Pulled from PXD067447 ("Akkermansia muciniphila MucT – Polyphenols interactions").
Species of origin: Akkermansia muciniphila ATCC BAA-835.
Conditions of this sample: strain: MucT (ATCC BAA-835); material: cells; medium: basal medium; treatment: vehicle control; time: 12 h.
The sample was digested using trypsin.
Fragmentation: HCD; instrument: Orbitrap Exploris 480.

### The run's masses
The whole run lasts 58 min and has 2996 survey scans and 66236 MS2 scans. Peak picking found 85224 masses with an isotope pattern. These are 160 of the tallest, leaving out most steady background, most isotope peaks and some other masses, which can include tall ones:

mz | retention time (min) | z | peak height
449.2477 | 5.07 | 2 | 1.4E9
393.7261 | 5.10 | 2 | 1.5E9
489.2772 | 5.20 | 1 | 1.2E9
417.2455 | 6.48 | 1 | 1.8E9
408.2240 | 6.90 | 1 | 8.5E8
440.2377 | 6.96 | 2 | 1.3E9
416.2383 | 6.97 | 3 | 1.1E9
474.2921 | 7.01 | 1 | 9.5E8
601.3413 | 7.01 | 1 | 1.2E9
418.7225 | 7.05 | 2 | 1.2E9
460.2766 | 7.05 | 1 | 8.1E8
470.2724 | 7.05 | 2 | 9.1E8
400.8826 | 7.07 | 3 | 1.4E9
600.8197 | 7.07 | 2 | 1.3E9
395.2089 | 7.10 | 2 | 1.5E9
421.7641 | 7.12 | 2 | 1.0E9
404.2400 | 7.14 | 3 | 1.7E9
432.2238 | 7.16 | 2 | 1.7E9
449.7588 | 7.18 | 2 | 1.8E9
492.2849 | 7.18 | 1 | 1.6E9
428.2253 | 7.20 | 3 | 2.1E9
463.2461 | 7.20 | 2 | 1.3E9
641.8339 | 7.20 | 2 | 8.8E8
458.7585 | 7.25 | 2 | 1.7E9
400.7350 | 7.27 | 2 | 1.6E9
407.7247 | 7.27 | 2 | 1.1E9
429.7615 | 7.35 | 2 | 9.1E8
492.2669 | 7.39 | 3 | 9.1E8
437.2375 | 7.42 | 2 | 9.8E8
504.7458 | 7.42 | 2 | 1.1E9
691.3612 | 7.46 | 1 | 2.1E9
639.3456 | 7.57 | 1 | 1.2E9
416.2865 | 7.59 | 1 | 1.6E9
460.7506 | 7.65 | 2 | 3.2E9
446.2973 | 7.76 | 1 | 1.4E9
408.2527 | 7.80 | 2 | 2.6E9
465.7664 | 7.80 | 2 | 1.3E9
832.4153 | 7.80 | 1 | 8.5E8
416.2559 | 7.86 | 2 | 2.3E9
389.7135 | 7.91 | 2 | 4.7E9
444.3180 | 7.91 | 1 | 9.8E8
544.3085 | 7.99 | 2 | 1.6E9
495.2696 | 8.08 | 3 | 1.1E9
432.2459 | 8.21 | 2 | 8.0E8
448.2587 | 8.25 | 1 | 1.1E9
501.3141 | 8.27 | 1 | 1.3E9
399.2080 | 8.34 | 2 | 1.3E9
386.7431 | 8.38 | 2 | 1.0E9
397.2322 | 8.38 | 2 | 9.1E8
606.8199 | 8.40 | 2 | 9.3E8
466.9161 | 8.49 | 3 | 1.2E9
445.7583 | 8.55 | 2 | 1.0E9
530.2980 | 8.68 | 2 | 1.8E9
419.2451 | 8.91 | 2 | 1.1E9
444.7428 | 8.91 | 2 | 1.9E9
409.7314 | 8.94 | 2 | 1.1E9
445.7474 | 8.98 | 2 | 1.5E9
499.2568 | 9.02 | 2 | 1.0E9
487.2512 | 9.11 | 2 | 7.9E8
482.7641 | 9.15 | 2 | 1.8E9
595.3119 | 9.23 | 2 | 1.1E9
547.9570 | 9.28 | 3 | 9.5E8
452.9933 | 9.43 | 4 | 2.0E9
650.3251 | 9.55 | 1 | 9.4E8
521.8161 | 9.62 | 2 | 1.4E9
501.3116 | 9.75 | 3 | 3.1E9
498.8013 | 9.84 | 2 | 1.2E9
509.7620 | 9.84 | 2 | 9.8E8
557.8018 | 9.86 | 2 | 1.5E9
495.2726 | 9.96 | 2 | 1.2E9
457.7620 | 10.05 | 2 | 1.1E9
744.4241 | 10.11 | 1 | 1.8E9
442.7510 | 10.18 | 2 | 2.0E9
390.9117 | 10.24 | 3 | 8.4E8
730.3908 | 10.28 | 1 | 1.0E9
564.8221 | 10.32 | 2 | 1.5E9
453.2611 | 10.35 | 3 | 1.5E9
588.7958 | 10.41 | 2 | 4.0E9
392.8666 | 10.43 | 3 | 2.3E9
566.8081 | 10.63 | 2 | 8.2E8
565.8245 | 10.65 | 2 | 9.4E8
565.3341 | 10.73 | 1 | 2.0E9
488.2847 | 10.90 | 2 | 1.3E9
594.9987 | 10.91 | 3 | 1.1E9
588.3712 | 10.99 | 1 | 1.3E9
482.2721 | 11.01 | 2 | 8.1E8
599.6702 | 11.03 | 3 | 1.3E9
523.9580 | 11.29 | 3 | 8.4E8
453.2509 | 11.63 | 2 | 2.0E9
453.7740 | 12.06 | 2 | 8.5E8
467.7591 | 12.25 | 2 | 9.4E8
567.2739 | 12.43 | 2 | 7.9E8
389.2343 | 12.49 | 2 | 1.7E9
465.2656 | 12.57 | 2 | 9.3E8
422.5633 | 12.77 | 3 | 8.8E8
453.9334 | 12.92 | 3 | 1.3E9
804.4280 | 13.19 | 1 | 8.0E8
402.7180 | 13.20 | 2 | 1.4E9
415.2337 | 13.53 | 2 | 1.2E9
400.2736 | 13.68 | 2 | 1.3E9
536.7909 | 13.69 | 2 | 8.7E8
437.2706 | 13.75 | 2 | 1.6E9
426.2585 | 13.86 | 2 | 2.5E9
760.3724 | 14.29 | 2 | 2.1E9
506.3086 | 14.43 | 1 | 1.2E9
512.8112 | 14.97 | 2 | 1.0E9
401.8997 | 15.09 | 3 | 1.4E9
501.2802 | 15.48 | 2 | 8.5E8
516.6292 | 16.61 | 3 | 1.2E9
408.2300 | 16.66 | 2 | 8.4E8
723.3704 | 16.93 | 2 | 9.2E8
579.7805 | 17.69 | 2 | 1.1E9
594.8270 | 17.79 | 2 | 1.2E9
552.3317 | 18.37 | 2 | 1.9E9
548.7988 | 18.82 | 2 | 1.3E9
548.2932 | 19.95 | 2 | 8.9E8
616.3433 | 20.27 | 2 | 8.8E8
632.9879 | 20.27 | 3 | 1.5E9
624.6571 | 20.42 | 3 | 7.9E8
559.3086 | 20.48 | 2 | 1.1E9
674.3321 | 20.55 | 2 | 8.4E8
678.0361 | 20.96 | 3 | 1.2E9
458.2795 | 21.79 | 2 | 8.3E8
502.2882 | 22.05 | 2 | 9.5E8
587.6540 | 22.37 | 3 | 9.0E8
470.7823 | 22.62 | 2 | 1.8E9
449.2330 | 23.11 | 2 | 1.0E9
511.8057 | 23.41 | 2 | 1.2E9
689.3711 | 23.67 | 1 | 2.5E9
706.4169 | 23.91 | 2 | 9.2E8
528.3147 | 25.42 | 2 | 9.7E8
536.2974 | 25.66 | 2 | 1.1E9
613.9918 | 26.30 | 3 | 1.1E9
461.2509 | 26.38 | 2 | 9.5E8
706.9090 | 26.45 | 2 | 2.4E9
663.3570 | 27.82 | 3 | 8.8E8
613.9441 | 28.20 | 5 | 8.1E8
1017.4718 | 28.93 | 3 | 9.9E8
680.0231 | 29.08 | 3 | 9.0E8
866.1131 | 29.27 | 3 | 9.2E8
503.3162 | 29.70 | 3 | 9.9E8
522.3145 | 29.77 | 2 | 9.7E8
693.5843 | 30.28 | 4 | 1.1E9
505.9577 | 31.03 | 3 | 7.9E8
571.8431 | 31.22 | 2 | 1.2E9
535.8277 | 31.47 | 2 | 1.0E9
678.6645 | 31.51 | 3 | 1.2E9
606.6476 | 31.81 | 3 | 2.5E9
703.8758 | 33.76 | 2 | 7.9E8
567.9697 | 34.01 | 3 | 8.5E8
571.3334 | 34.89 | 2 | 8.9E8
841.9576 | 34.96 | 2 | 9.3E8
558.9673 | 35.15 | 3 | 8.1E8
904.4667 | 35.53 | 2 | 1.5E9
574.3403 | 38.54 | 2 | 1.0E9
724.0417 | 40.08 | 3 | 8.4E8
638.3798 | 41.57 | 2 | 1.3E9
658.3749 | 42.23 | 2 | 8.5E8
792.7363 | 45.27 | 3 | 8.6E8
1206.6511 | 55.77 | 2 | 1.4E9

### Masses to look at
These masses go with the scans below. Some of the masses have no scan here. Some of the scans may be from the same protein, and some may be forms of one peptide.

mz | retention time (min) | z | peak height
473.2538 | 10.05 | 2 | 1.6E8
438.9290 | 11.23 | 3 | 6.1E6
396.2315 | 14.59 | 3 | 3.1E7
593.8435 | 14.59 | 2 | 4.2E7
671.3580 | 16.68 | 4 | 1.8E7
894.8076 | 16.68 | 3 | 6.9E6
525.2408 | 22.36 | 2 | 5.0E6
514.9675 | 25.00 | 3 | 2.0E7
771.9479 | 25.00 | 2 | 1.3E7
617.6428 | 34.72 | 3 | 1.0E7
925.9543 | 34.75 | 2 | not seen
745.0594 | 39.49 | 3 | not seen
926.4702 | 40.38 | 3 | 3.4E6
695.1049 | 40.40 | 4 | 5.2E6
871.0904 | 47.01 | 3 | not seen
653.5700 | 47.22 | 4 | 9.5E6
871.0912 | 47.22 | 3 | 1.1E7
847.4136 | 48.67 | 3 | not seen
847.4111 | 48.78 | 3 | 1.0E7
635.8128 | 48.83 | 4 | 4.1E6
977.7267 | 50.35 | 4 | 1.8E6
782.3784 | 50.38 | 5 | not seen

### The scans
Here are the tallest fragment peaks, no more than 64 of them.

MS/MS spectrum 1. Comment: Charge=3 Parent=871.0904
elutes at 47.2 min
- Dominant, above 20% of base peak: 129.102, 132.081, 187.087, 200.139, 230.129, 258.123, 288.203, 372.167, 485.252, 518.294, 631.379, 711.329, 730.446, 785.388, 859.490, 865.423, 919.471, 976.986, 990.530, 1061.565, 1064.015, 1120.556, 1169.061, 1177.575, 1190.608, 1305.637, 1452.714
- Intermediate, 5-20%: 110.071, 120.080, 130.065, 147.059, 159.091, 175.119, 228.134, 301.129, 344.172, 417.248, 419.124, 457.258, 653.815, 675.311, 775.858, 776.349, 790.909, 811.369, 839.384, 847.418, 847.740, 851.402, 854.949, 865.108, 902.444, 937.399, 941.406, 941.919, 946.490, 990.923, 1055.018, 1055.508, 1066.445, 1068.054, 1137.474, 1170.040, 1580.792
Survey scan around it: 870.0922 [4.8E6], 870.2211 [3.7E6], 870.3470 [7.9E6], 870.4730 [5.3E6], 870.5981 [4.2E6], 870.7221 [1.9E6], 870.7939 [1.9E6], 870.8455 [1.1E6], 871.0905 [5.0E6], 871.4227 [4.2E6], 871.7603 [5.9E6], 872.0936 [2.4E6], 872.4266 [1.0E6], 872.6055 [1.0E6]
Explained peaks: 175.12 [y_1 +R], 288.20 [y_2 +L], 417.25 [y_3 +E], 518.29 [y_4 +T], 631.38 [y_5 +L], 730.45 [y_6 +V], 859.49 [y_7 +E], 990.53 [y_8 +M], 1061.57 [y_9 +A], 1190.61 [y_10 +E], 1305.64 [y_11 +D], 1452.71 [y_12 +F], 1580.79 [y_13 +K], 790.91 [y_13^2], 854.95 [y_14^2 +K], 919.47 [y_15^2 +E], 976.99 [y_16^2 +D], 1064.02 [y_17^2 +C[+71.0371]], 1120.56 [y_18^2 +L], 1177.58 [y_19^2 +N], 785.39 [y_19^3], 258.12 [b_2 +AW], 372.17 [b_3 +N], 485.25 [b_4 +L], 653.82 [b_10^2], 711.33 [b_11^2 +D], 775.86 [b_12^2 +E], 811.37 [b_13^2 +A], 941.41 [b_15^2 +ME], 1169.06 [y_19-NH3^2], 230.13 [a_2], 344.17 [a_3], 457.26 [a_4], 865.42 [precursor-NH3^3], 200.14 [int(NL-CO)], 228.13 [int(NL)], 301.13 [int(WN)], 419.12 [int(C[+71.0371]DE)], 120.08 [imm(F)], 159.09 [imm(W)]
Call: AWNLC[+71.0371]DEKKFDEAMEVLTELR
Certainty: 90%

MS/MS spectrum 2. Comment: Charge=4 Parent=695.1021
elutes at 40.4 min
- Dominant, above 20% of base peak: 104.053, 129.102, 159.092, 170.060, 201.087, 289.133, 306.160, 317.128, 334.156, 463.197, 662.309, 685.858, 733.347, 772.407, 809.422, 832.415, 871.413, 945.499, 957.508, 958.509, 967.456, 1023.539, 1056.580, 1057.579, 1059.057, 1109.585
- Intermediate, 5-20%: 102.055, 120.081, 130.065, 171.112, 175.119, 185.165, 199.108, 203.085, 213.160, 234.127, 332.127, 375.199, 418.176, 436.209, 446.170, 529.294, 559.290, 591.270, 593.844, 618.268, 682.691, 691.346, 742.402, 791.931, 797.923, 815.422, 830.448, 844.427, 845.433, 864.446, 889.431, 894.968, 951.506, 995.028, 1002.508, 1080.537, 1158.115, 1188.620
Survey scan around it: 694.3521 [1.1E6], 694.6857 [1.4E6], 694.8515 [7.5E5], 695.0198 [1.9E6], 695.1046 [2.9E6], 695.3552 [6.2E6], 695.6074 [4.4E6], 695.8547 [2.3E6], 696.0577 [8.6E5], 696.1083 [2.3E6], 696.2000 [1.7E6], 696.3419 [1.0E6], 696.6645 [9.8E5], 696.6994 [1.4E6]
Explained peaks: 175.12 [y_1 +R], 375.20 [y_3 +AE], 591.27 [y_5 +TD], 662.31 [y_6 +A], 733.35 [y_7 +A], 832.42 [y_8 +V], 945.50 [y_9 +L], 593.84 [y_11^2 +LK], 830.45 [y_15^2], 894.97 [y_16^2 +E], 951.51 [y_17^2 +L], 995.03 [y_18^2 +S], 1023.54 [y_19^2 +G], 682.69 [y_19^3], 1059.06 [y_20^2 +A], 1109.59 [y_21^2 +T], 1158.12 [y_22^2 +P], 772.41 [y_22^3], 815.42 [y_23^3 +E], 864.45 [y_24^3 +F], 334.16 [b_2 +WF], 463.20 [b_3 +E], 1056.58 [y_10-NH3], 306.16 [a_2], 171.11 [int(VA)], 185.17 [int(LV-CO)], 199.11 [int(PT)], 201.09 [int(EA)], 203.09 [int(AM)], 213.16 [int(LV)], 332.13 [int(EAM)], 102.06 [imm(E)], 104.05 [imm(M)], 120.08 [imm(F)], 159.09 [imm(W)]
Call: WFEPTAGSLEAMRDLKLVAATDAER
Certainty: 99%

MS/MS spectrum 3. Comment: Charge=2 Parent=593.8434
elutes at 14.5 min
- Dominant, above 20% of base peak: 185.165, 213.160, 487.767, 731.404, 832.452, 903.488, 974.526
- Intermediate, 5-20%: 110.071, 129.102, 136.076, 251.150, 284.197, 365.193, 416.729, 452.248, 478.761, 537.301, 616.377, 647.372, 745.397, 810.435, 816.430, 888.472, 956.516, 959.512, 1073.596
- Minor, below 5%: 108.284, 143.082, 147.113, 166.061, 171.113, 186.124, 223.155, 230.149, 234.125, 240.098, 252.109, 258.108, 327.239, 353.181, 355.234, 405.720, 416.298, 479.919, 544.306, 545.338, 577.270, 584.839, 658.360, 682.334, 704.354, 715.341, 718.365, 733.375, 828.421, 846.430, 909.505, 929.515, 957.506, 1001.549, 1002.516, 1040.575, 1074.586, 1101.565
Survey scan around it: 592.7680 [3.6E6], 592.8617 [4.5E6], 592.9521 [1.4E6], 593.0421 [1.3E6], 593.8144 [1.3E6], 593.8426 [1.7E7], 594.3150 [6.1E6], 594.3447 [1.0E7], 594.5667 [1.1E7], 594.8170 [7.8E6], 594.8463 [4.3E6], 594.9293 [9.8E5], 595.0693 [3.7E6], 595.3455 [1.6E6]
Explained peaks: 147.11 [y_1 +K], 416.30 [y_3 +RL], 545.34 [y_4 +E], 616.38 [y_5 +A], 731.40 [y_6 +D], 832.45 [y_7 +T], 416.73 [y_7^2], 903.49 [y_8 +A], 452.25 [y_8^2], 974.53 [y_9 +A], 487.77 [y_9^2], 1073.60 [y_10 +V], 537.30 [y_10^2], 213.16 [b_2 +LV], 284.20 [b_3 +A], 355.23 [b_4 +A], 1040.58 [b_10], 129.10 [y_1-H2O], 956.52 [y_9-H2O], 957.51 [y_9-NH3], 478.76 [y_9-H2O^2], 185.17 [a_2], 327.24 [a_4], 584.84 [precursor-H2O^2], 143.08 [int(AA)], 171.11 [int(VA)]
Call: LVAATDAERLK
Certainty: 99%
Another precursor seems to contribute: LHNPDYGKKPSEVVYGDVTKK, charge 4, m/z 594.31; its peaks: 251.15 [b_2], 365.19 [b_3], 577.27 [b_5], 647.37 [y_6], 810.44 [y_7], 909.51 [y_8]

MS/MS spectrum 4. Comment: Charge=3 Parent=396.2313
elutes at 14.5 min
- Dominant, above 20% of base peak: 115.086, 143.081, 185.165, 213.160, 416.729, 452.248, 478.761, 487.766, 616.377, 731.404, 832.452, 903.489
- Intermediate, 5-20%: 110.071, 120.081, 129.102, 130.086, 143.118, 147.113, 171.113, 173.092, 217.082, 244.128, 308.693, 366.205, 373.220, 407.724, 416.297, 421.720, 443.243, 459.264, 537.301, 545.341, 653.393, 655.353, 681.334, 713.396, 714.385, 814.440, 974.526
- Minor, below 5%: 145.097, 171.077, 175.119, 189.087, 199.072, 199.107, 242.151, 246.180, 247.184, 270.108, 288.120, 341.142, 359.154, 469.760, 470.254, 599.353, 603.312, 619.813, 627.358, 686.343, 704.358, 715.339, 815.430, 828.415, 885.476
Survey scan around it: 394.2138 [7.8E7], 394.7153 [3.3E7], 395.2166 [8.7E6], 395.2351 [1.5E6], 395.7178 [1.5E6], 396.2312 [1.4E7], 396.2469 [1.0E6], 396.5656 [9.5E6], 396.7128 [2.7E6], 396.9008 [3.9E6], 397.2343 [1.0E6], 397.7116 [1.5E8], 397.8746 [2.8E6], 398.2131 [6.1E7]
The same neutral mass as scan 3, at another charge and at about the same time. Shared peaks include scan 3's y_6, y_7, y_7^2, y_8, y_8^2, y_9, y_9^2 and y_10^2.
Explained peaks: 147.11 [y_1 +K], 416.30 [y_3 +RL], 545.34 [y_4 +E], 616.38 [y_5 +A], 308.69 [y_5^2], 731.40 [y_6 +D], 366.21 [y_6^2], 832.45 [y_7 +T], 416.73 [y_7^2], 903.49 [y_8 +A], 452.25 [y_8^2], 974.53 [y_9 +A], 487.77 [y_9^2], 537.30 [y_10^2 +V], 213.16 [b_2 +LV], 129.10 [y_1-H2O], 130.09 [y_1-NH3], 599.35 [y_5-NH3], 713.40 [y_6-H2O], 814.44 [y_7-H2O], 815.43 [y_7-NH3], 407.72 [y_7-H2O^2], 885.48 [y_8-H2O], 443.24 [y_8-H2O^2], 478.76 [y_9-H2O^2], 185.17 [a_2], 115.09 [int(AA-CO)], 143.08 [int(AA)], 143.12 [int(VA-CO)], 145.10 [int(AT-CO)], 171.11 [int(VA)], 173.09 [int(AT)], 189.09 [int(TD-CO)], 199.07 [int(TD-H2O)], 217.08 [int(TD)], 242.15 [int(VAA)], 244.13 [int(AAT)], 270.11 [int(ATD-H2O)], 288.12 [int(ATD)], 359.15 [int(AATD)]
Call: LVAATDAERLK
Certainty: 99%

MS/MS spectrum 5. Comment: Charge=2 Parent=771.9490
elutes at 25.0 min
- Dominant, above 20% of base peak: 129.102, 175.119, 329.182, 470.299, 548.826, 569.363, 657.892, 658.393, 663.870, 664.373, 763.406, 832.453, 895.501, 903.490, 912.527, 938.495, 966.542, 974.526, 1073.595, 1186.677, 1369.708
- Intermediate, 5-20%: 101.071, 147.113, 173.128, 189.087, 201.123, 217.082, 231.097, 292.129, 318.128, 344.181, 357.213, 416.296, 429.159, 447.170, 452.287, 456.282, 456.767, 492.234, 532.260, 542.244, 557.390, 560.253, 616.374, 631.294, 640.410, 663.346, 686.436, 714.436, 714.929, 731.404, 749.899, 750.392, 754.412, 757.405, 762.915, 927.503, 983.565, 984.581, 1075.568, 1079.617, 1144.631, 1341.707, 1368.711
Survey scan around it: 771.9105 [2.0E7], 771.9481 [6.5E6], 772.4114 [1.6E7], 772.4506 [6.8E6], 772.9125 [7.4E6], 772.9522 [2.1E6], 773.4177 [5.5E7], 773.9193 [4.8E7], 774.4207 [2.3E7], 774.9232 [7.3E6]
Against scan 3, this peptide measures about 356.21 Da heavier. Recurring here: that scan's y_1, y_3, y_5, y_6, y_7, y_8, y_9 and y_10. Moved by the same mass: scan 3's b_2 to 569.36 (b_5 here), b_3 to 640.41 (b_6 here).
Explained peaks: 147.11 [y_1 +K], 416.30 [y_3 +RL], 616.37 [y_5 +AE], 731.40 [y_6 +D], 832.45 [y_7 +T], 903.49 [y_8 +A], 974.53 [y_9 +A], 1073.60 [y_10 +V], 1186.68 [y_11 +L], 657.89 [y_12^2 +K], 714.44 [y_13^2 +L], 357.21 [b_3 +DLK], 470.30 [b_4 +L], 569.36 [b_5 +V], 640.41 [b_6 +A], 927.50 [b_9 +ATD], 129.10 [y_1-H2O], 452.29 [b_4-H2O], 201.12 [a_2], 658.39 [y_12^2 iso1]
Call: DLKLVAATDAERLK
Certainty: 99%

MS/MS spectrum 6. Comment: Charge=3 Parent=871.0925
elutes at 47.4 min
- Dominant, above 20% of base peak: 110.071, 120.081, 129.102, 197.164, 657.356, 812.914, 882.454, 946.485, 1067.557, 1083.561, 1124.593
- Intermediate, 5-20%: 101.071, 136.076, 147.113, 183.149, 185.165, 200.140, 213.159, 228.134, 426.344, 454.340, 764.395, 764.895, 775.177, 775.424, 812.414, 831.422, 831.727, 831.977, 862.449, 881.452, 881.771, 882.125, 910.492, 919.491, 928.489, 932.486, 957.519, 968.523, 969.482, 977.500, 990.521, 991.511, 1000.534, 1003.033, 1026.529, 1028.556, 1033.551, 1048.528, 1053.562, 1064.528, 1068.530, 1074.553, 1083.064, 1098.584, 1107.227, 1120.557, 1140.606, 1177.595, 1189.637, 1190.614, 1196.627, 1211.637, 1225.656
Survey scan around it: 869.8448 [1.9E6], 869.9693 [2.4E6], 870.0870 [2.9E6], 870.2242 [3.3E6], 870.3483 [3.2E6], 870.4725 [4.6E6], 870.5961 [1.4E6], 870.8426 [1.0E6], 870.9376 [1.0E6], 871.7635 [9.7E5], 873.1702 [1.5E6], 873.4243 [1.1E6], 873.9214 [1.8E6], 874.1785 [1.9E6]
Explained peaks: 990.52 [y_8], 1190.61 [y_10 +EA], 1120.56 [y_18^2], 1177.60 [y_19^2 +N], 120.08 [imm(F)]
Call: AWNLC[+71.0371]DEKKFDEAMEVLTELR
Certainty: 35%

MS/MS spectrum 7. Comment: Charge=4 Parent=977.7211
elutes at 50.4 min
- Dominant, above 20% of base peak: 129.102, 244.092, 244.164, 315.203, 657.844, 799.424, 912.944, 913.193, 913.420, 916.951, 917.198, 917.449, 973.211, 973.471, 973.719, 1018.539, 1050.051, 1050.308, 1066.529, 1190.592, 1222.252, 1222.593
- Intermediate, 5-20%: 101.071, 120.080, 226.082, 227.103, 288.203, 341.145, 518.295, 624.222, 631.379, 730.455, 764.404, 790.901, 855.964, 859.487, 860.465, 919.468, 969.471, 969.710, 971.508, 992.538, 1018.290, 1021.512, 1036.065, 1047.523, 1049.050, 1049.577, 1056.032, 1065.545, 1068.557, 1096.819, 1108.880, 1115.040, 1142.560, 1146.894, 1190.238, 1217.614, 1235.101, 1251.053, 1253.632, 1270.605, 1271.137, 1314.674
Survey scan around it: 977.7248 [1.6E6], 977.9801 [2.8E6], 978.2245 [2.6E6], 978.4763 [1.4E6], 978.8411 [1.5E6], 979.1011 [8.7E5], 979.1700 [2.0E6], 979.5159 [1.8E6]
Compared with scan 1, this peptide measures about 1296.61 Da heavier. Shared peaks include scan 1's y_2, y_4, y_5, y_6, y_7, y_10, y_13^2 and y_15^2.
Explained peaks: 288.20 [y_2 +LR], 518.30 [y_4 +TE], 631.38 [y_5 +L], 730.46 [y_6 +V], 859.49 [y_7 +E], 1190.59 [y_10 +EAM], 790.90 [y_13^2 +KFD], 919.47 [y_15^2 +EK], 1235.10 [y_20^2], 1270.61 [y_21^2 +A], 1108.88 [y_30^3], 1146.89 [y_31^3 +N], 1222.25 [y_33^3 +PE], 916.95 [y_33^4], 244.09 [b_2 +QD], 341.15 [b_3 +P], 226.08 [b_2-H2O], 624.22 [b_6-NH3], 101.07 [a_1], 973.21 [precursor-H2O^4], 973.47 [precursor-NH3^4], 120.08 [imm(F)], 917.20 [y_33^4 iso1], 917.45 [y_33^4 iso2], 973.72 [precursor-NH3^4 iso1], 1222.59 [y_33^3 iso1]
Call: QDPENGAGSAALEKAWNLCDEKKFDEAMEVLTELR
Certainty: 90%

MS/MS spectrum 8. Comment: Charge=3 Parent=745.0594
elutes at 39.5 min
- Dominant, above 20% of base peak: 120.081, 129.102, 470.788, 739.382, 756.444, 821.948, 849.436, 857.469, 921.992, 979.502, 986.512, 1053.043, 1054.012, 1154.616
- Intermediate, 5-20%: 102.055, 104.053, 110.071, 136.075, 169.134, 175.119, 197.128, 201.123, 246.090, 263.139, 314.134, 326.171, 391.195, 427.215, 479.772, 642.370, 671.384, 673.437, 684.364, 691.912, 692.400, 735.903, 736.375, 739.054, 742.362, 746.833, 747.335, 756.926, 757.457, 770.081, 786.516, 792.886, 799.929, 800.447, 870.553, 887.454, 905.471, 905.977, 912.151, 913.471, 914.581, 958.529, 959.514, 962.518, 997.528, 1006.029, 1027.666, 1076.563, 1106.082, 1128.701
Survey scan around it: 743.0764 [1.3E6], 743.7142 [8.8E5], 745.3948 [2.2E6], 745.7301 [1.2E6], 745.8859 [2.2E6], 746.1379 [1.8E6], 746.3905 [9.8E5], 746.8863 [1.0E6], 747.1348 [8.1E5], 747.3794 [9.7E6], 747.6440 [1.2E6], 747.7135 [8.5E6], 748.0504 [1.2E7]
Explained peaks: 175.12 [y_1 +R], 671.38 [y_6], 470.79 [y_8^2 +LR], 642.37 [y_11^2 +LTE], 691.91 [y_12^2 +V], 821.95 [y_14^2 +ME], 857.47 [y_15^2 +A], 921.99 [y_16^2 +E], 979.50 [y_17^2 +D], 1053.04 [y_18^2 +F], 391.20 [b_3 +KFD], 913.47 [y_16-NH3^2], 739.05 [precursor-H2O^3], 739.38 [precursor-NH3^3], 169.13 [int(VP-CO)], 197.13 [int(VP)], 102.06 [imm(E)], 104.05 [imm(M)], 120.08 [imm(F)]
Call: KFDEAMEVLTELRTAQVPR
Certainty: 99%

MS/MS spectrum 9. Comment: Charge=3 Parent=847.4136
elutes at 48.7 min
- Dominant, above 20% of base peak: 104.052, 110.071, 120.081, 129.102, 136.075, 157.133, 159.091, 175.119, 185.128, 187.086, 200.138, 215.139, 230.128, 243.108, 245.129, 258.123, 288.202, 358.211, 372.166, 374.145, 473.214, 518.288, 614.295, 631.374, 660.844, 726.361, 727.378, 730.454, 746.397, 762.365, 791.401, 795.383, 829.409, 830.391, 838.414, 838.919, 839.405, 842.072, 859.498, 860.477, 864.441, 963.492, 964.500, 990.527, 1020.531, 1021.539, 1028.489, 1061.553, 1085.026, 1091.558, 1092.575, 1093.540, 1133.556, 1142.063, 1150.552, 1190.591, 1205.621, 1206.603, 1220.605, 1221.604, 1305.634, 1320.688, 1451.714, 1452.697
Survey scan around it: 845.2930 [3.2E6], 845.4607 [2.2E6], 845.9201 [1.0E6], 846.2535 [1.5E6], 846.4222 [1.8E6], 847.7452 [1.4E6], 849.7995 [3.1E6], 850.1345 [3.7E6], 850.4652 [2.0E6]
Relative to scan 1, this peptide measures about 71.03 Da lighter. Shared peaks include scan 1's y_5, y_6, y_7, y_8, y_9, y_10, y_11 and y_12. Shifted by that mass, divided by the ion's charge: scan 1's y_17^2 to 1028.49, y_18^2 to 1085.03, y_19^2 to 1142.06.
Explained peaks: 175.12 [y_1 +R], 288.20 [y_2 +L], 518.29 [y_4 +TE], 631.37 [y_5 +L], 730.45 [y_6 +V], 859.50 [y_7 +E], 990.53 [y_8 +M], 1061.55 [y_9 +A], 1190.59 [y_10 +E], 1305.63 [y_11 +D], 1452.70 [y_12 +F], 1028.49 [y_17^2], 1085.03 [y_18^2 +L], 1142.06 [y_19^2 +N], 258.12 [b_2 +AW], 372.17 [b_3 +N], 1133.56 [y_19-NH3^2], 230.13 [a_2], 104.05 [imm(M)], 120.08 [imm(F)], 159.09 [imm(W)]
Call: AWNLCDEKKFDEAMEVLTELR
Certainty: 99%

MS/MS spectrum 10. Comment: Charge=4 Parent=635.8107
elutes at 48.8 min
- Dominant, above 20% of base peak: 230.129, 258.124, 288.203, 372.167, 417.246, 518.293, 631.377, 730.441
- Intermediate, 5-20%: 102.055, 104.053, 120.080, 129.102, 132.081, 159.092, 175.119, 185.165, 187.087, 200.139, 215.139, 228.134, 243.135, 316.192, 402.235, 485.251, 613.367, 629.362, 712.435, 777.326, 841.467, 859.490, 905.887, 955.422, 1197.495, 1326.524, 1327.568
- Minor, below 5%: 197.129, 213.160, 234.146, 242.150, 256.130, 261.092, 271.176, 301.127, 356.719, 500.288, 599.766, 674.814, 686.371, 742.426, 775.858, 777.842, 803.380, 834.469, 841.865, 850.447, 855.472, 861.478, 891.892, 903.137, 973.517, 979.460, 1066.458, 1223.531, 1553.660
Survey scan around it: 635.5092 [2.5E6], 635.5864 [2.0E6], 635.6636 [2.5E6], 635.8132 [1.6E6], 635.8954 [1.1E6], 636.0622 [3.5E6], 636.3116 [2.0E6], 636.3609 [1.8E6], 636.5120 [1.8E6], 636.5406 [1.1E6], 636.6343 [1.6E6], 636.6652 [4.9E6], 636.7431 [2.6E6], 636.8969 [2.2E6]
The same neutral mass as scan 9, in a different charge state and at about the same time. The peaks in common include scan 9's b_2, b_3, y_1, y_2, y_4, y_5, y_6 and y_7.
Explained peaks: 175.12 [y_1 +R], 288.20 [y_2 +L], 417.25 [y_3 +E], 518.29 [y_4 +T], 631.38 [y_5 +L], 316.19 [y_5^2], 730.44 [y_6 +V], 859.49 [y_7 +E], 258.12 [b_2 +AW], 372.17 [b_3 +N], 485.25 [b_4 +L], 775.86 [b_13^2], 905.89 [b_15^2 +ME], 955.42 [b_16^2 +V], 271.18 [y_2-NH3], 500.29 [y_4-H2O], 613.37 [y_5-H2O], 712.44 [y_6-H2O], 356.72 [y_6-H2O^2], 230.13 [a_2], 185.17 [int(VL-CO)], 197.13 [int(LT-H2O)], 200.14 [int(NL-CO)], 213.16 [int(VL)], 215.14 [int(LT)], 228.13 [int(NL)], 243.14 [int(EL)], 261.09 [int(ME)], 102.06 [imm(E)], 104.05 [imm(M)], 120.08 [imm(F)], 159.09 [imm(W)]
Call: AWNLCDEKKFDEAMEVLTELR
Certainty: 99%

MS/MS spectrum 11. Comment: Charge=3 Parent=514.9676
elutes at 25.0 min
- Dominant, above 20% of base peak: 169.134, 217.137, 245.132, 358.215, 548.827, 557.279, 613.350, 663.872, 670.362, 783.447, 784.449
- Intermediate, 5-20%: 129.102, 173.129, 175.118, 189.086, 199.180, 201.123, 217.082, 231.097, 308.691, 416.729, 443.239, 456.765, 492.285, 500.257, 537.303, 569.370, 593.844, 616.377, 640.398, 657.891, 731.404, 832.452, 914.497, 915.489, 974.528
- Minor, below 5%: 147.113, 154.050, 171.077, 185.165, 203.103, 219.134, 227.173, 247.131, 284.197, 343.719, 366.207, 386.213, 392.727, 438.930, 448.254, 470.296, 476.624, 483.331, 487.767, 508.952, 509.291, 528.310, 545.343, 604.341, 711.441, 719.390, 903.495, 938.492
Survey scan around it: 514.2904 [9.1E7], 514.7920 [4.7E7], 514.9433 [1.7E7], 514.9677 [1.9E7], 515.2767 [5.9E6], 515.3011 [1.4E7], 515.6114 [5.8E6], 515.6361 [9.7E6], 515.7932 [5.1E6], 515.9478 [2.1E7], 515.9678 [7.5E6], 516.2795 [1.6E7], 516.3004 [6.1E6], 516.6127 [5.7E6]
The same neutral mass as scan 5, at another charge and at about the same time. The peaks in common include that scan's b_6, y_1, y_5, y_6, y_7, y_8, y_9 and y_12^2.
Explained peaks: 147.11 [y_1 +K], 545.34 [y_4 +ERL], 616.38 [y_5 +A], 308.69 [y_5^2], 731.40 [y_6 +D], 366.21 [y_6^2], 832.45 [y_7 +T], 416.73 [y_7^2], 903.50 [y_8 +A], 974.53 [y_9 +A], 487.77 [y_9^2], 537.30 [y_10^2 +V], 593.84 [y_11^2 +L], 657.89 [y_12^2 +K], 438.93 [y_12^3], 476.62 [y_13^3 +L], 470.30 [b_4], 569.37 [b_5 +V], 640.40 [b_6 +A], 711.44 [b_7 +A], 129.10 [y_1-H2O], 528.31 [y_4-NH3], 443.24 [y_8-H2O^2], 201.12 [a_2], 509.29 [precursor-NH3^3]
Call: DLKLVAATDAERLK
Certainty: 90%
Another precursor seems to contribute: IMILGGGPNR, charge 2, m/z 514.29; its peaks: 175.12 [y_1], 245.13 [b_2], 358.22 [b_3], 386.21 [y_3], 500.26 [y_5], 557.28 [y_6], 670.36 [y_7], 783.45 [y_8]

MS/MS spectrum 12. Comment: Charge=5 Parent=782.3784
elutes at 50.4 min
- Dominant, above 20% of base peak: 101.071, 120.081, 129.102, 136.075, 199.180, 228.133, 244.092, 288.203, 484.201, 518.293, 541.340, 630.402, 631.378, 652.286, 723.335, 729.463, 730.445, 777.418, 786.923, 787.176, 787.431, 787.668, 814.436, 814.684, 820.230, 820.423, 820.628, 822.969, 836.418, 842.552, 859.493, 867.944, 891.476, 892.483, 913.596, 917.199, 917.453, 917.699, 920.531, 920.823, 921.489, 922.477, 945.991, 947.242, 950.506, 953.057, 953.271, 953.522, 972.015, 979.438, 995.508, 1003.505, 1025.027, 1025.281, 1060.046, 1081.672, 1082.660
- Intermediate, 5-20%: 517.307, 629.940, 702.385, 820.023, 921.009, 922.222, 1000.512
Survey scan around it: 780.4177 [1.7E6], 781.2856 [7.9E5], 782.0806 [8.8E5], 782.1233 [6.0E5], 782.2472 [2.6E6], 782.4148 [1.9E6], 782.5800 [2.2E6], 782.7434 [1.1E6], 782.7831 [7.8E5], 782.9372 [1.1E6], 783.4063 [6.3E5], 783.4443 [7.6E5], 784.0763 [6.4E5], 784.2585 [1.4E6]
The same neutral mass as scan 7, in a different charge state and at about the same time. Shared peaks include scan 7's b_2, y_2, y_4, y_5, y_6 and y_7.
Explained peaks: 288.20 [y_2 +LR], 518.29 [y_4 +TE], 631.38 [y_5 +L], 730.45 [y_6 +V], 859.49 [y_7 +E], 244.09 [b_2 +QD], 101.07 [a_1], 120.08 [imm(F)]
Call: QDPENGAGSAALEKAWNLCDEKKFDEAMEVLTELR
Certainty: 60%

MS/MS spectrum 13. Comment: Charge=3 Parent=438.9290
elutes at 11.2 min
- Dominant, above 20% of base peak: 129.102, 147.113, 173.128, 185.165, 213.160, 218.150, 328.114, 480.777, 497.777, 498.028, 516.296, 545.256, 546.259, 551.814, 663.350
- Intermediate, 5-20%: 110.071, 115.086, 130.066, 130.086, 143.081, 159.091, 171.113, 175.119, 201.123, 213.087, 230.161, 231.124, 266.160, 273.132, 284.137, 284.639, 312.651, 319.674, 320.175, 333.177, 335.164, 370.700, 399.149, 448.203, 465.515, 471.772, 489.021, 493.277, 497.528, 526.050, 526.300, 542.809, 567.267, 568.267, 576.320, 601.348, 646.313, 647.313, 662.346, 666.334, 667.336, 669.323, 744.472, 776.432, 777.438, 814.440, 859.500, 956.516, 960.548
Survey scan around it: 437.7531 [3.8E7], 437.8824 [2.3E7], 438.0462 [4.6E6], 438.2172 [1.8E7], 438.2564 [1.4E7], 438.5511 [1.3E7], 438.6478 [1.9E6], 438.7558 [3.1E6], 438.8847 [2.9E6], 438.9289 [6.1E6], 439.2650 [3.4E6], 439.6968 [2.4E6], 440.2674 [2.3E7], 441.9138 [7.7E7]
Compared with scan 3, the neutral mass is about 128.09 Da heavier. The peaks in common include that scan's b_2 and y_1. Shifted by that mass, divided by the ion's charge: that scan's y_5 to 744.47 (y_6 here), y_6 to 859.50 (y_7 here), y_7 to 960.55 (y_8 here), y_7^2 to 480.78 (y_8^2 here), y_8^2 to 516.30 (y_9^2 here).
Explained peaks: 147.11 [y_1 +K], 744.47 [y_6], 859.50 [y_7 +D], 960.55 [y_8 +T], 480.78 [y_8^2], 516.30 [y_9^2 +A], 551.81 [y_10^2 +A], 601.35 [y_11^2 +V], 213.16 [b_2 +LV], 129.10 [y_1-H2O], 130.09 [y_1-NH3], 471.77 [y_8-H2O^2], 542.81 [y_10-H2O^2], 576.32 [b_11-NH3^2], 185.17 [a_2]
Call: LVAATDAERLKK
Certainty: 99%
Another precursor seems to contribute: KHWDVTPDDAK, charge 3, m/z 437.88; its peaks: 218.15 [y_2], 266.16 [b_2], 333.18 [y_3], 448.20 [y_4], 545.26 [y_5], 567.27 [b_4], 666.33 [b_5]

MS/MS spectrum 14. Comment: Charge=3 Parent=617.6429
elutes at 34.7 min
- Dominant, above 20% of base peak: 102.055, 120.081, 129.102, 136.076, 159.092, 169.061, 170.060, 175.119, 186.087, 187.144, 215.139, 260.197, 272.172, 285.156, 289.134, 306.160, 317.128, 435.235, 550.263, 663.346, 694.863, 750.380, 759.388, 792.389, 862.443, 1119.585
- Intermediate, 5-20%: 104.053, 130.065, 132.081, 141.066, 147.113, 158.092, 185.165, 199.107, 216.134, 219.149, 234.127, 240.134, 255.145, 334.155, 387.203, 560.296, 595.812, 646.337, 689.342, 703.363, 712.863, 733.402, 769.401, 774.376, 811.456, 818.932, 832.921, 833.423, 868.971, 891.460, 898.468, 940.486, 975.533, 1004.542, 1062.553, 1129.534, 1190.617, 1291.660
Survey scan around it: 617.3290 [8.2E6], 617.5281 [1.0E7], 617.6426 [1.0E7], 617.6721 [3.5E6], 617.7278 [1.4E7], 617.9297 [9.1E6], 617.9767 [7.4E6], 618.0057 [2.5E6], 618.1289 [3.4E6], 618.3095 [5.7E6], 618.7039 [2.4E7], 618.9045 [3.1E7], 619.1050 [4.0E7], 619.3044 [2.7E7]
Compared with scan 2, the neutral mass is about 926.47 Da lighter. The peaks in common include that scan's b_2. Shifted by that mass, divided by the ion's charge: that scan's y_19^2 to 560.30 (y_10^2 here), y_20^2 to 595.81 (y_11^2 here), y_21^2 to 646.34 (y_12^2 here), y_22^2 to 694.86 (y_13^2 here).
Explained peaks: 147.11 [y_1 +K], 260.20 [y_2 +L], 733.40 [y_6], 862.44 [y_7 +E], 975.53 [y_8 +L], 1062.55 [y_9 +S], 1119.59 [y_10 +G], 560.30 [y_10^2], 1190.62 [y_11 +A], 595.81 [y_11^2], 1291.66 [y_12 +T], 646.34 [y_12^2], 694.86 [y_13^2 +P], 759.39 [y_14^2 +E], 832.92 [y_15^2 +F], 334.16 [b_2 +WF], 129.10 [y_1-H2O], 750.38 [y_14-H2O^2], 306.16 [a_2], 102.06 [imm(E)], 104.05 [imm(M)], 120.08 [imm(F)], 159.09 [imm(W)], 833.42 [y_15^2 iso1]
Call: WFEPTAGSLEAMRDLK
Certainty: 99%
Another precursor seems to contribute: ANVFSKPDFQKEAQKNFVLVELDYPR, charge 5, m/z 617.33; its peaks: 175.12 [y_1], 186.09 [b_2], 272.17 [y_2], 285.16 [b_3], 435.24 [y_3], 550.26 [y_4], 663.35 [y_5], 792.39 [y_6], 891.46 [y_7], 1004.54 [y_8]

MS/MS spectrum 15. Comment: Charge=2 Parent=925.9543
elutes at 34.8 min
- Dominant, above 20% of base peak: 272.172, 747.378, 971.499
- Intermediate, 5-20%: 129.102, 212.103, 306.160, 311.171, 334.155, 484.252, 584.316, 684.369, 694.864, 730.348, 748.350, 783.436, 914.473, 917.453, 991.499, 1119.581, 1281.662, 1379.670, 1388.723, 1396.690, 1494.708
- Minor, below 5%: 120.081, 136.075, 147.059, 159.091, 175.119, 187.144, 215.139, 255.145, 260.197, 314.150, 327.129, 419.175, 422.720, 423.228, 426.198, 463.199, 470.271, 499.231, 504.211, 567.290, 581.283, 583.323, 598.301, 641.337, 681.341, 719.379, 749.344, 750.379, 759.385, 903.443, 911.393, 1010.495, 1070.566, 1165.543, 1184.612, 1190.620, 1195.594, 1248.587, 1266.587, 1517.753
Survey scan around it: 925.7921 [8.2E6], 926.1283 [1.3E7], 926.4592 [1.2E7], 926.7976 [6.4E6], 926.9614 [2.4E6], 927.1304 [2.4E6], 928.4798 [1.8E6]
Same neutral mass as scan 14, at another charge and at about the same time. Shared peaks include scan 14's b_2, y_2, y_10, y_11, y_13^2 and y_14^2.
Explained peaks: 260.20 [y_2 +LK], 1119.58 [y_10], 1190.62 [y_11 +A], 1388.72 [y_13 +PT], 694.86 [y_13^2], 1517.75 [y_14 +E], 759.39 [y_14^2], 334.16 [b_2 +WF], 463.20 [b_3 +E], 129.10 [y_1-H2O], 750.38 [y_14-H2O^2], 306.16 [a_2], 917.45 [precursor-NH3^2], 120.08 [imm(F)], 159.09 [imm(W)]
Call: WFEPTAGSLEAMRDLK
Certainty: 90%

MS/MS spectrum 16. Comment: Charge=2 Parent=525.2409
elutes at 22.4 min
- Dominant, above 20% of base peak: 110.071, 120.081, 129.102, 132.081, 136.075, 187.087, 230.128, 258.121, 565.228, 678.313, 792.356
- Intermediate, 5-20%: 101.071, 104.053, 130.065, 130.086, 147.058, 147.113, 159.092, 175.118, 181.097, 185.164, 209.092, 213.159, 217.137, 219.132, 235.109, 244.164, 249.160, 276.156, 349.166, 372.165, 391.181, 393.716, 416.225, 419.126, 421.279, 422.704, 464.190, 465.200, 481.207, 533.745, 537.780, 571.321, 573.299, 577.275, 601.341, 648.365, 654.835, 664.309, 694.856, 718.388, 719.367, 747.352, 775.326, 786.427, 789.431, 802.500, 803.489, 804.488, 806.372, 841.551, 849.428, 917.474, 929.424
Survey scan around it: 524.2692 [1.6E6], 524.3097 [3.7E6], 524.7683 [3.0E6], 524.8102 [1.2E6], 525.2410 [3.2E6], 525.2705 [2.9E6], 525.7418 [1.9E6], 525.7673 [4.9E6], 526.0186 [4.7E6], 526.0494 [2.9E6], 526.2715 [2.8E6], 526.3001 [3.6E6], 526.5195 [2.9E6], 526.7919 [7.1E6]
Explained peaks: 147.11 [y_1 +K], 276.16 [y_2 +E], 391.18 [y_3 +D], 565.23 [y_4 +C[+71.0371]], 678.31 [y_5 +L], 792.36 [y_6 +N], 258.12 [b_2 +AW], 372.17 [b_3 +N], 129.10 [y_1-H2O], 130.09 [y_1-NH3], 775.33 [y_6-NH3], 481.21 [y_7-NH3^2], 230.13 [a_2], 419.13 [int(C[+71.0371]DE)], 159.09 [imm(W)]
Call: AWNLC[+71.0371]DEK
Certainty: 90%

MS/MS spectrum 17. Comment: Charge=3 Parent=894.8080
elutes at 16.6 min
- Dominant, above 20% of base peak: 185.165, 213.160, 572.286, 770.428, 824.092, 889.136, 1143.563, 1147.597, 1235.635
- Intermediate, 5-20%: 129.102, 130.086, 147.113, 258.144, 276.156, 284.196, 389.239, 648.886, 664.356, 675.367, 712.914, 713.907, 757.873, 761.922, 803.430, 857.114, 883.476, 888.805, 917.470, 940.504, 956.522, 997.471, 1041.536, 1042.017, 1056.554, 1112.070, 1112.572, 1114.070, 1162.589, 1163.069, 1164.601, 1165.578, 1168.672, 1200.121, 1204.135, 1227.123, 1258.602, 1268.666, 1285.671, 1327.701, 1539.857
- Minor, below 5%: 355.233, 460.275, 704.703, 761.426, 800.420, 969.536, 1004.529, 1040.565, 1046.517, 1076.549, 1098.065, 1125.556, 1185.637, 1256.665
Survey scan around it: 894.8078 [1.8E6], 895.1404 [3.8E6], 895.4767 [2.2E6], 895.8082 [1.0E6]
Compared with scan 13, the neutral mass is about 1367.64 Da heavier. The peaks in common include scan 13's b_2 and y_1. Moved by the same mass, divided by the ion's charge: that scan's y_8^2 to 1164.60 (y_22^2 here), y_9^2 to 1200.12 (y_23^2 here), y_10^2 to 1235.64 (y_24^2 here).
Explained peaks: 147.11 [y_1 +K], 276.16 [y_2 +E], 389.24 [y_3 +L], 460.28 [y_4 +A], 675.37 [y_7 +GSA], 803.43 [y_9 +GA], 917.47 [y_10 +N], 1046.52 [y_11 +E], 1143.56 [y_12 +P], 572.29 [y_12^2], 1258.60 [y_13 +D], 757.87 [y_15^2 +KQ], 956.52 [y_18^2 +RLK], 1056.55 [y_20^2 +AE], 1114.07 [y_21^2 +D], 1164.60 [y_22^2 +T], 1200.12 [y_23^2 +A], 1235.64 [y_24^2 +A], 824.09 [y_24^3], 857.11 [y_25^3 +V], 213.16 [b_2 +LV], 284.20 [b_3 +A], 355.23 [b_4 +A], 1040.57 [b_10], 1168.67 [b_11 +K], 648.89 [b_12^2 +K], 712.91 [b_13^2 +Q], 1539.86 [b_14 +D], 770.43 [b_14^2], 883.48 [b_16^2 +PE], 940.50 [b_17^2 +N], 1004.53 [b_19^2 +GA], 1076.55 [b_21^2 +GS], 1112.07 [b_22^2 +A], 1147.60 [b_23^2 +A], 1204.14 [b_24^2 +L], 1268.67 [b_25^2 +E], 129.10 [y_1-H2O], 130.09 [y_1-NH3], 258.14 [y_2-H2O], 1125.56 [y_12-H2O], 1227.12 [y_24-NH3^2], 761.43 [b_14-H2O^2], 761.92 [b_14-NH3^2], 185.17 [a_2], 888.81 [precursor-H2O^3], 889.14 [precursor-NH3^3], 1112.57 [b_22^2 iso1]
Call: LVAATDAERLKKQDPENGAGSAALEK
Certainty: 99%

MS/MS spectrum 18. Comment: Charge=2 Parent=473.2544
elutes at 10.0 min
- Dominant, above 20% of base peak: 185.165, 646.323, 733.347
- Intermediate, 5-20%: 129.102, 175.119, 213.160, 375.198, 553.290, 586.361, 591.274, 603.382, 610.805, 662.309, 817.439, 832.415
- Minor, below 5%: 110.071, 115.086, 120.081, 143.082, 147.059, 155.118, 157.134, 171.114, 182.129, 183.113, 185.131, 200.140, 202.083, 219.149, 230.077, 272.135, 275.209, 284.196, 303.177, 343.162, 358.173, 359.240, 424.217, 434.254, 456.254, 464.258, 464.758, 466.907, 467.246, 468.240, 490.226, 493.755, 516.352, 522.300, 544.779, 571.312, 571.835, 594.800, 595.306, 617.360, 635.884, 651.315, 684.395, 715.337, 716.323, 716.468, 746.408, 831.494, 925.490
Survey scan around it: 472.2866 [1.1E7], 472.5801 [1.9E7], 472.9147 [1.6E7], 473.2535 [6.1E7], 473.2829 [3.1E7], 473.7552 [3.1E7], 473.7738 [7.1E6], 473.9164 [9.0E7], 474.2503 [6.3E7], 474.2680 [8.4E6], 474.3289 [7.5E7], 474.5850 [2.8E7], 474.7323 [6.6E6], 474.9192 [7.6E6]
Compared with scan 4, the neutral mass is about 241.18 Da lighter. Shared peaks include scan 4's b_2. Shifted by that mass: that scan's y_3 to 175.12 (y_1 here), y_5 to 375.20 (y_3 here), y_6 to 490.23 (y_4 here), y_7 to 591.27 (y_5 here), y_8 to 662.31 (y_6 here).
Explained peaks: 175.12 [y_1 +R], 375.20 [y_3 +AE], 490.23 [y_4 +D], 591.27 [y_5 +T], 662.31 [y_6 +A], 733.35 [y_7 +A], 832.42 [y_8 +V], 213.16 [b_2 +LV], 284.20 [b_3 +A], 571.31 [b_6 +ATD], 358.17 [y_3-NH3], 715.34 [y_7-H2O], 716.32 [y_7-NH3], 185.17 [a_2], 115.09 [int(AA-CO)], 143.08 [int(AA)], 171.11 [int(VA)]
Call: LVAATDAER
Certainty: 99%
Another precursor seems to contribute: NDLSGAIKK, charge 2, m/z 473.27; its peaks: 230.08 [b_2], 275.21 [y_2], 343.16 [b_3], 516.35 [y_5], 603.38 [y_6], 716.47 [y_7], 831.49 [y_8]

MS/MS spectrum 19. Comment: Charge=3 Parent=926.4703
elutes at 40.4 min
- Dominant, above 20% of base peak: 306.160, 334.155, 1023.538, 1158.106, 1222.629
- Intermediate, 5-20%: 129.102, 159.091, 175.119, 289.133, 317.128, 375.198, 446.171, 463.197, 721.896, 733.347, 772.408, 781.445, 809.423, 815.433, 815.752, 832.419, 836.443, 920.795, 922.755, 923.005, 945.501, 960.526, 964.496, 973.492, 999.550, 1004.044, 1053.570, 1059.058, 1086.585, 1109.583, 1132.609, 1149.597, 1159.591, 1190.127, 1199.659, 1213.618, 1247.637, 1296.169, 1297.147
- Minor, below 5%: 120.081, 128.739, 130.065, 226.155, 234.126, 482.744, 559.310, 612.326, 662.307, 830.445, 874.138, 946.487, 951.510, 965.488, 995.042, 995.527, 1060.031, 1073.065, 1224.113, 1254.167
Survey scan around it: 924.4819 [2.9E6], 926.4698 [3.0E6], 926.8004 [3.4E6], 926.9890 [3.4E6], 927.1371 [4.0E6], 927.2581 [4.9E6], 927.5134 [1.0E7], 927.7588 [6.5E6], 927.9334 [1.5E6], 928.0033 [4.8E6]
Same neutral mass as scan 2, at another charge and at about the same time. Shared peaks include that scan's y_9, y_15^2, y_17^2, y_19^2, y_20^2, y_21^2, y_22^2 and y_22^3.
Explained peaks: 175.12 [y_1 +R], 375.20 [y_3 +AE], 662.31 [y_6 +ATD], 733.35 [y_7 +A], 832.42 [y_8 +V], 945.50 [y_9 +L], 830.45 [y_15^2], 951.51 [y_17^2 +LE], 1023.54 [y_19^2 +GS], 1059.06 [y_20^2 +A], 1109.58 [y_21^2 +T], 1158.11 [y_22^2 +P], 772.41 [y_22^3], 1222.63 [y_23^2 +E], 1296.17 [y_24^2 +F], 334.16 [b_2 +WF], 463.20 [b_3 +E], 973.49 [b_17^2], 1149.60 [y_22-NH3^2], 1213.62 [y_23-H2O^2], 964.50 [b_17-H2O^2], 306.16 [a_2], 920.80 [precursor-NH3^3], 120.08 [imm(F)], 159.09 [imm(W)]
Call: WFEPTAGSLEAMRDLKLVAATDAER
Certainty: 99%

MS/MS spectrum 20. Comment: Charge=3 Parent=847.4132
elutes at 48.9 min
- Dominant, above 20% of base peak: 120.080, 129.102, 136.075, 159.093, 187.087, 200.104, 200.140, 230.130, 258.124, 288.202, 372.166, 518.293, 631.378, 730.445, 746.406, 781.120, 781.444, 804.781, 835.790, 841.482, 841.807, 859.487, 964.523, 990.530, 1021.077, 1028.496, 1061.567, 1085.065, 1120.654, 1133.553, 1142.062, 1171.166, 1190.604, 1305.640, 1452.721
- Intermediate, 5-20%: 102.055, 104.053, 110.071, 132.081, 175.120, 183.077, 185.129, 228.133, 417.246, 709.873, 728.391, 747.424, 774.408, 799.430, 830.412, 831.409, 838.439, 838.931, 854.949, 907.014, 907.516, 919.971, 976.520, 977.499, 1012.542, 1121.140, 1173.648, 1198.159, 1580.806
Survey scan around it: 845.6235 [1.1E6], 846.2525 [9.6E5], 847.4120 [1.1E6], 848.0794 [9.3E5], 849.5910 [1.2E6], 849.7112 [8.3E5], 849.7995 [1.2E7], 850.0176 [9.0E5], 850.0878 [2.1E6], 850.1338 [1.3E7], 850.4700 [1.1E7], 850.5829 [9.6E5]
Same precursor as scan 9 and at about the same time. Shared peaks include that scan's y_7, y_8, y_9, y_10, y_11, y_12, y_17^2 and y_19^2.
Explained peaks: 175.12 [y_1 +R], 288.20 [y_2 +L], 417.25 [y_3 +E], 518.29 [y_4 +T], 631.38 [y_5 +L], 730.45 [y_6 +V], 859.49 [y_7 +E], 990.53 [y_8 +M], 1061.57 [y_9 +A], 1190.60 [y_10 +E], 1305.64 [y_11 +D], 1452.72 [y_12 +F], 1580.81 [y_13 +K], 854.95 [y_14^2 +K], 1028.50 [y_17^2 +CDE], 1142.06 [y_19^2 +NL], 258.12 [b_2 +AW], 372.17 [b_3 +N], 841.48 [y_7-H2O], 1133.55 [y_19-NH3^2], 230.13 [a_2], 200.14 [int(NL-CO)], 228.13 [int(NL)], 102.06 [imm(E)], 104.05 [imm(M)], 120.08 [imm(F)], 159.09 [imm(W)]
Call: AWNLCDEKKFDEAMEVLTELR
Certainty: 99%

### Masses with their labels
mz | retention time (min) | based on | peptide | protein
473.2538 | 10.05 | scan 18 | LVAATDAER | Uncharacterized protein (B2UL22)
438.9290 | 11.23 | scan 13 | LVAATDAERLKK | Uncharacterized protein (B2UL22)
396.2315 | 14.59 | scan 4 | LVAATDAERLK | Uncharacterized protein (B2UL22)
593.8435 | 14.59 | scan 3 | LVAATDAERLK | Uncharacterized protein (B2UL22)
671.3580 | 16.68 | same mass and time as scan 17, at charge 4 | LVAATDAERLKKQDPENGAGSAALEK | Uncharacterized protein (B2UL22)
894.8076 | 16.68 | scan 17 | LVAATDAERLKKQDPENGAGSAALEK | Uncharacterized protein (B2UL22)
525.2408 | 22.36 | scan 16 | AWNLC[+71.0371]DEK | Uncharacterized protein (B2UL22)
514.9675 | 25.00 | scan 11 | DLKLVAATDAERLK | Uncharacterized protein (B2UL22)
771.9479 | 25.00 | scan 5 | DLKLVAATDAERLK | Uncharacterized protein (B2UL22)
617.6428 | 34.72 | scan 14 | WFEPTAGSLEAMRDLK | Uncharacterized protein (B2UL22)
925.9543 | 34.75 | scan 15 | WFEPTAGSLEAMRDLK | Uncharacterized protein (B2UL22)
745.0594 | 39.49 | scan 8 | KFDEAMEVLTELRTAQVPR | Uncharacterized protein (B2UL22)
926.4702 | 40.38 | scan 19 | WFEPTAGSLEAMRDLKLVAATDAER | Uncharacterized protein (B2UL22)
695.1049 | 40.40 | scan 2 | WFEPTAGSLEAMRDLKLVAATDAER | Uncharacterized protein (B2UL22)
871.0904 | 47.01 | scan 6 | AWNLC[+71.0371]DEKKFDEAMEVLTELR (only a guess) | Uncharacterized protein (B2UL22), if the peptide is right
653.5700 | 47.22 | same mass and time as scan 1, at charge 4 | AWNLC[+71.0371]DEKKFDEAMEVLTELR | Uncharacterized protein (B2UL22)
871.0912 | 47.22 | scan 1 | AWNLC[+71.0371]DEKKFDEAMEVLTELR | Uncharacterized protein (B2UL22)
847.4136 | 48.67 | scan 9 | AWNLCDEKKFDEAMEVLTELR | Uncharacterized protein (B2UL22)
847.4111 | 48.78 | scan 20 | AWNLCDEKKFDEAMEVLTELR | Uncharacterized protein (B2UL22)
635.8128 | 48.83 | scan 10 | AWNLCDEKKFDEAMEVLTELR | Uncharacterized protein (B2UL22)
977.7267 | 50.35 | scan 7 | QDPENGAGSAALEKAWNLCDEKKFDEAMEVLTELR | Uncharacterized protein (B2UL22)
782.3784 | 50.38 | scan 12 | QDPENGAGSAALEKAWNLCDEKKFDEAMEVLTELR (uncertain) | Uncharacterized protein (B2UL22), if the peptide is right

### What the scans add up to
- Scans 1, 2, 3, 4, 5, 7, 8, 9, 10, 11, 13, 14, 15, 16, 17, 18, 19 and 20: 11 peptides of Uncharacterized protein (Amuc_1473, B2UL22). These scans cover residues 287-355 of its 408 residues. Scans 6 and 12 may belong here too.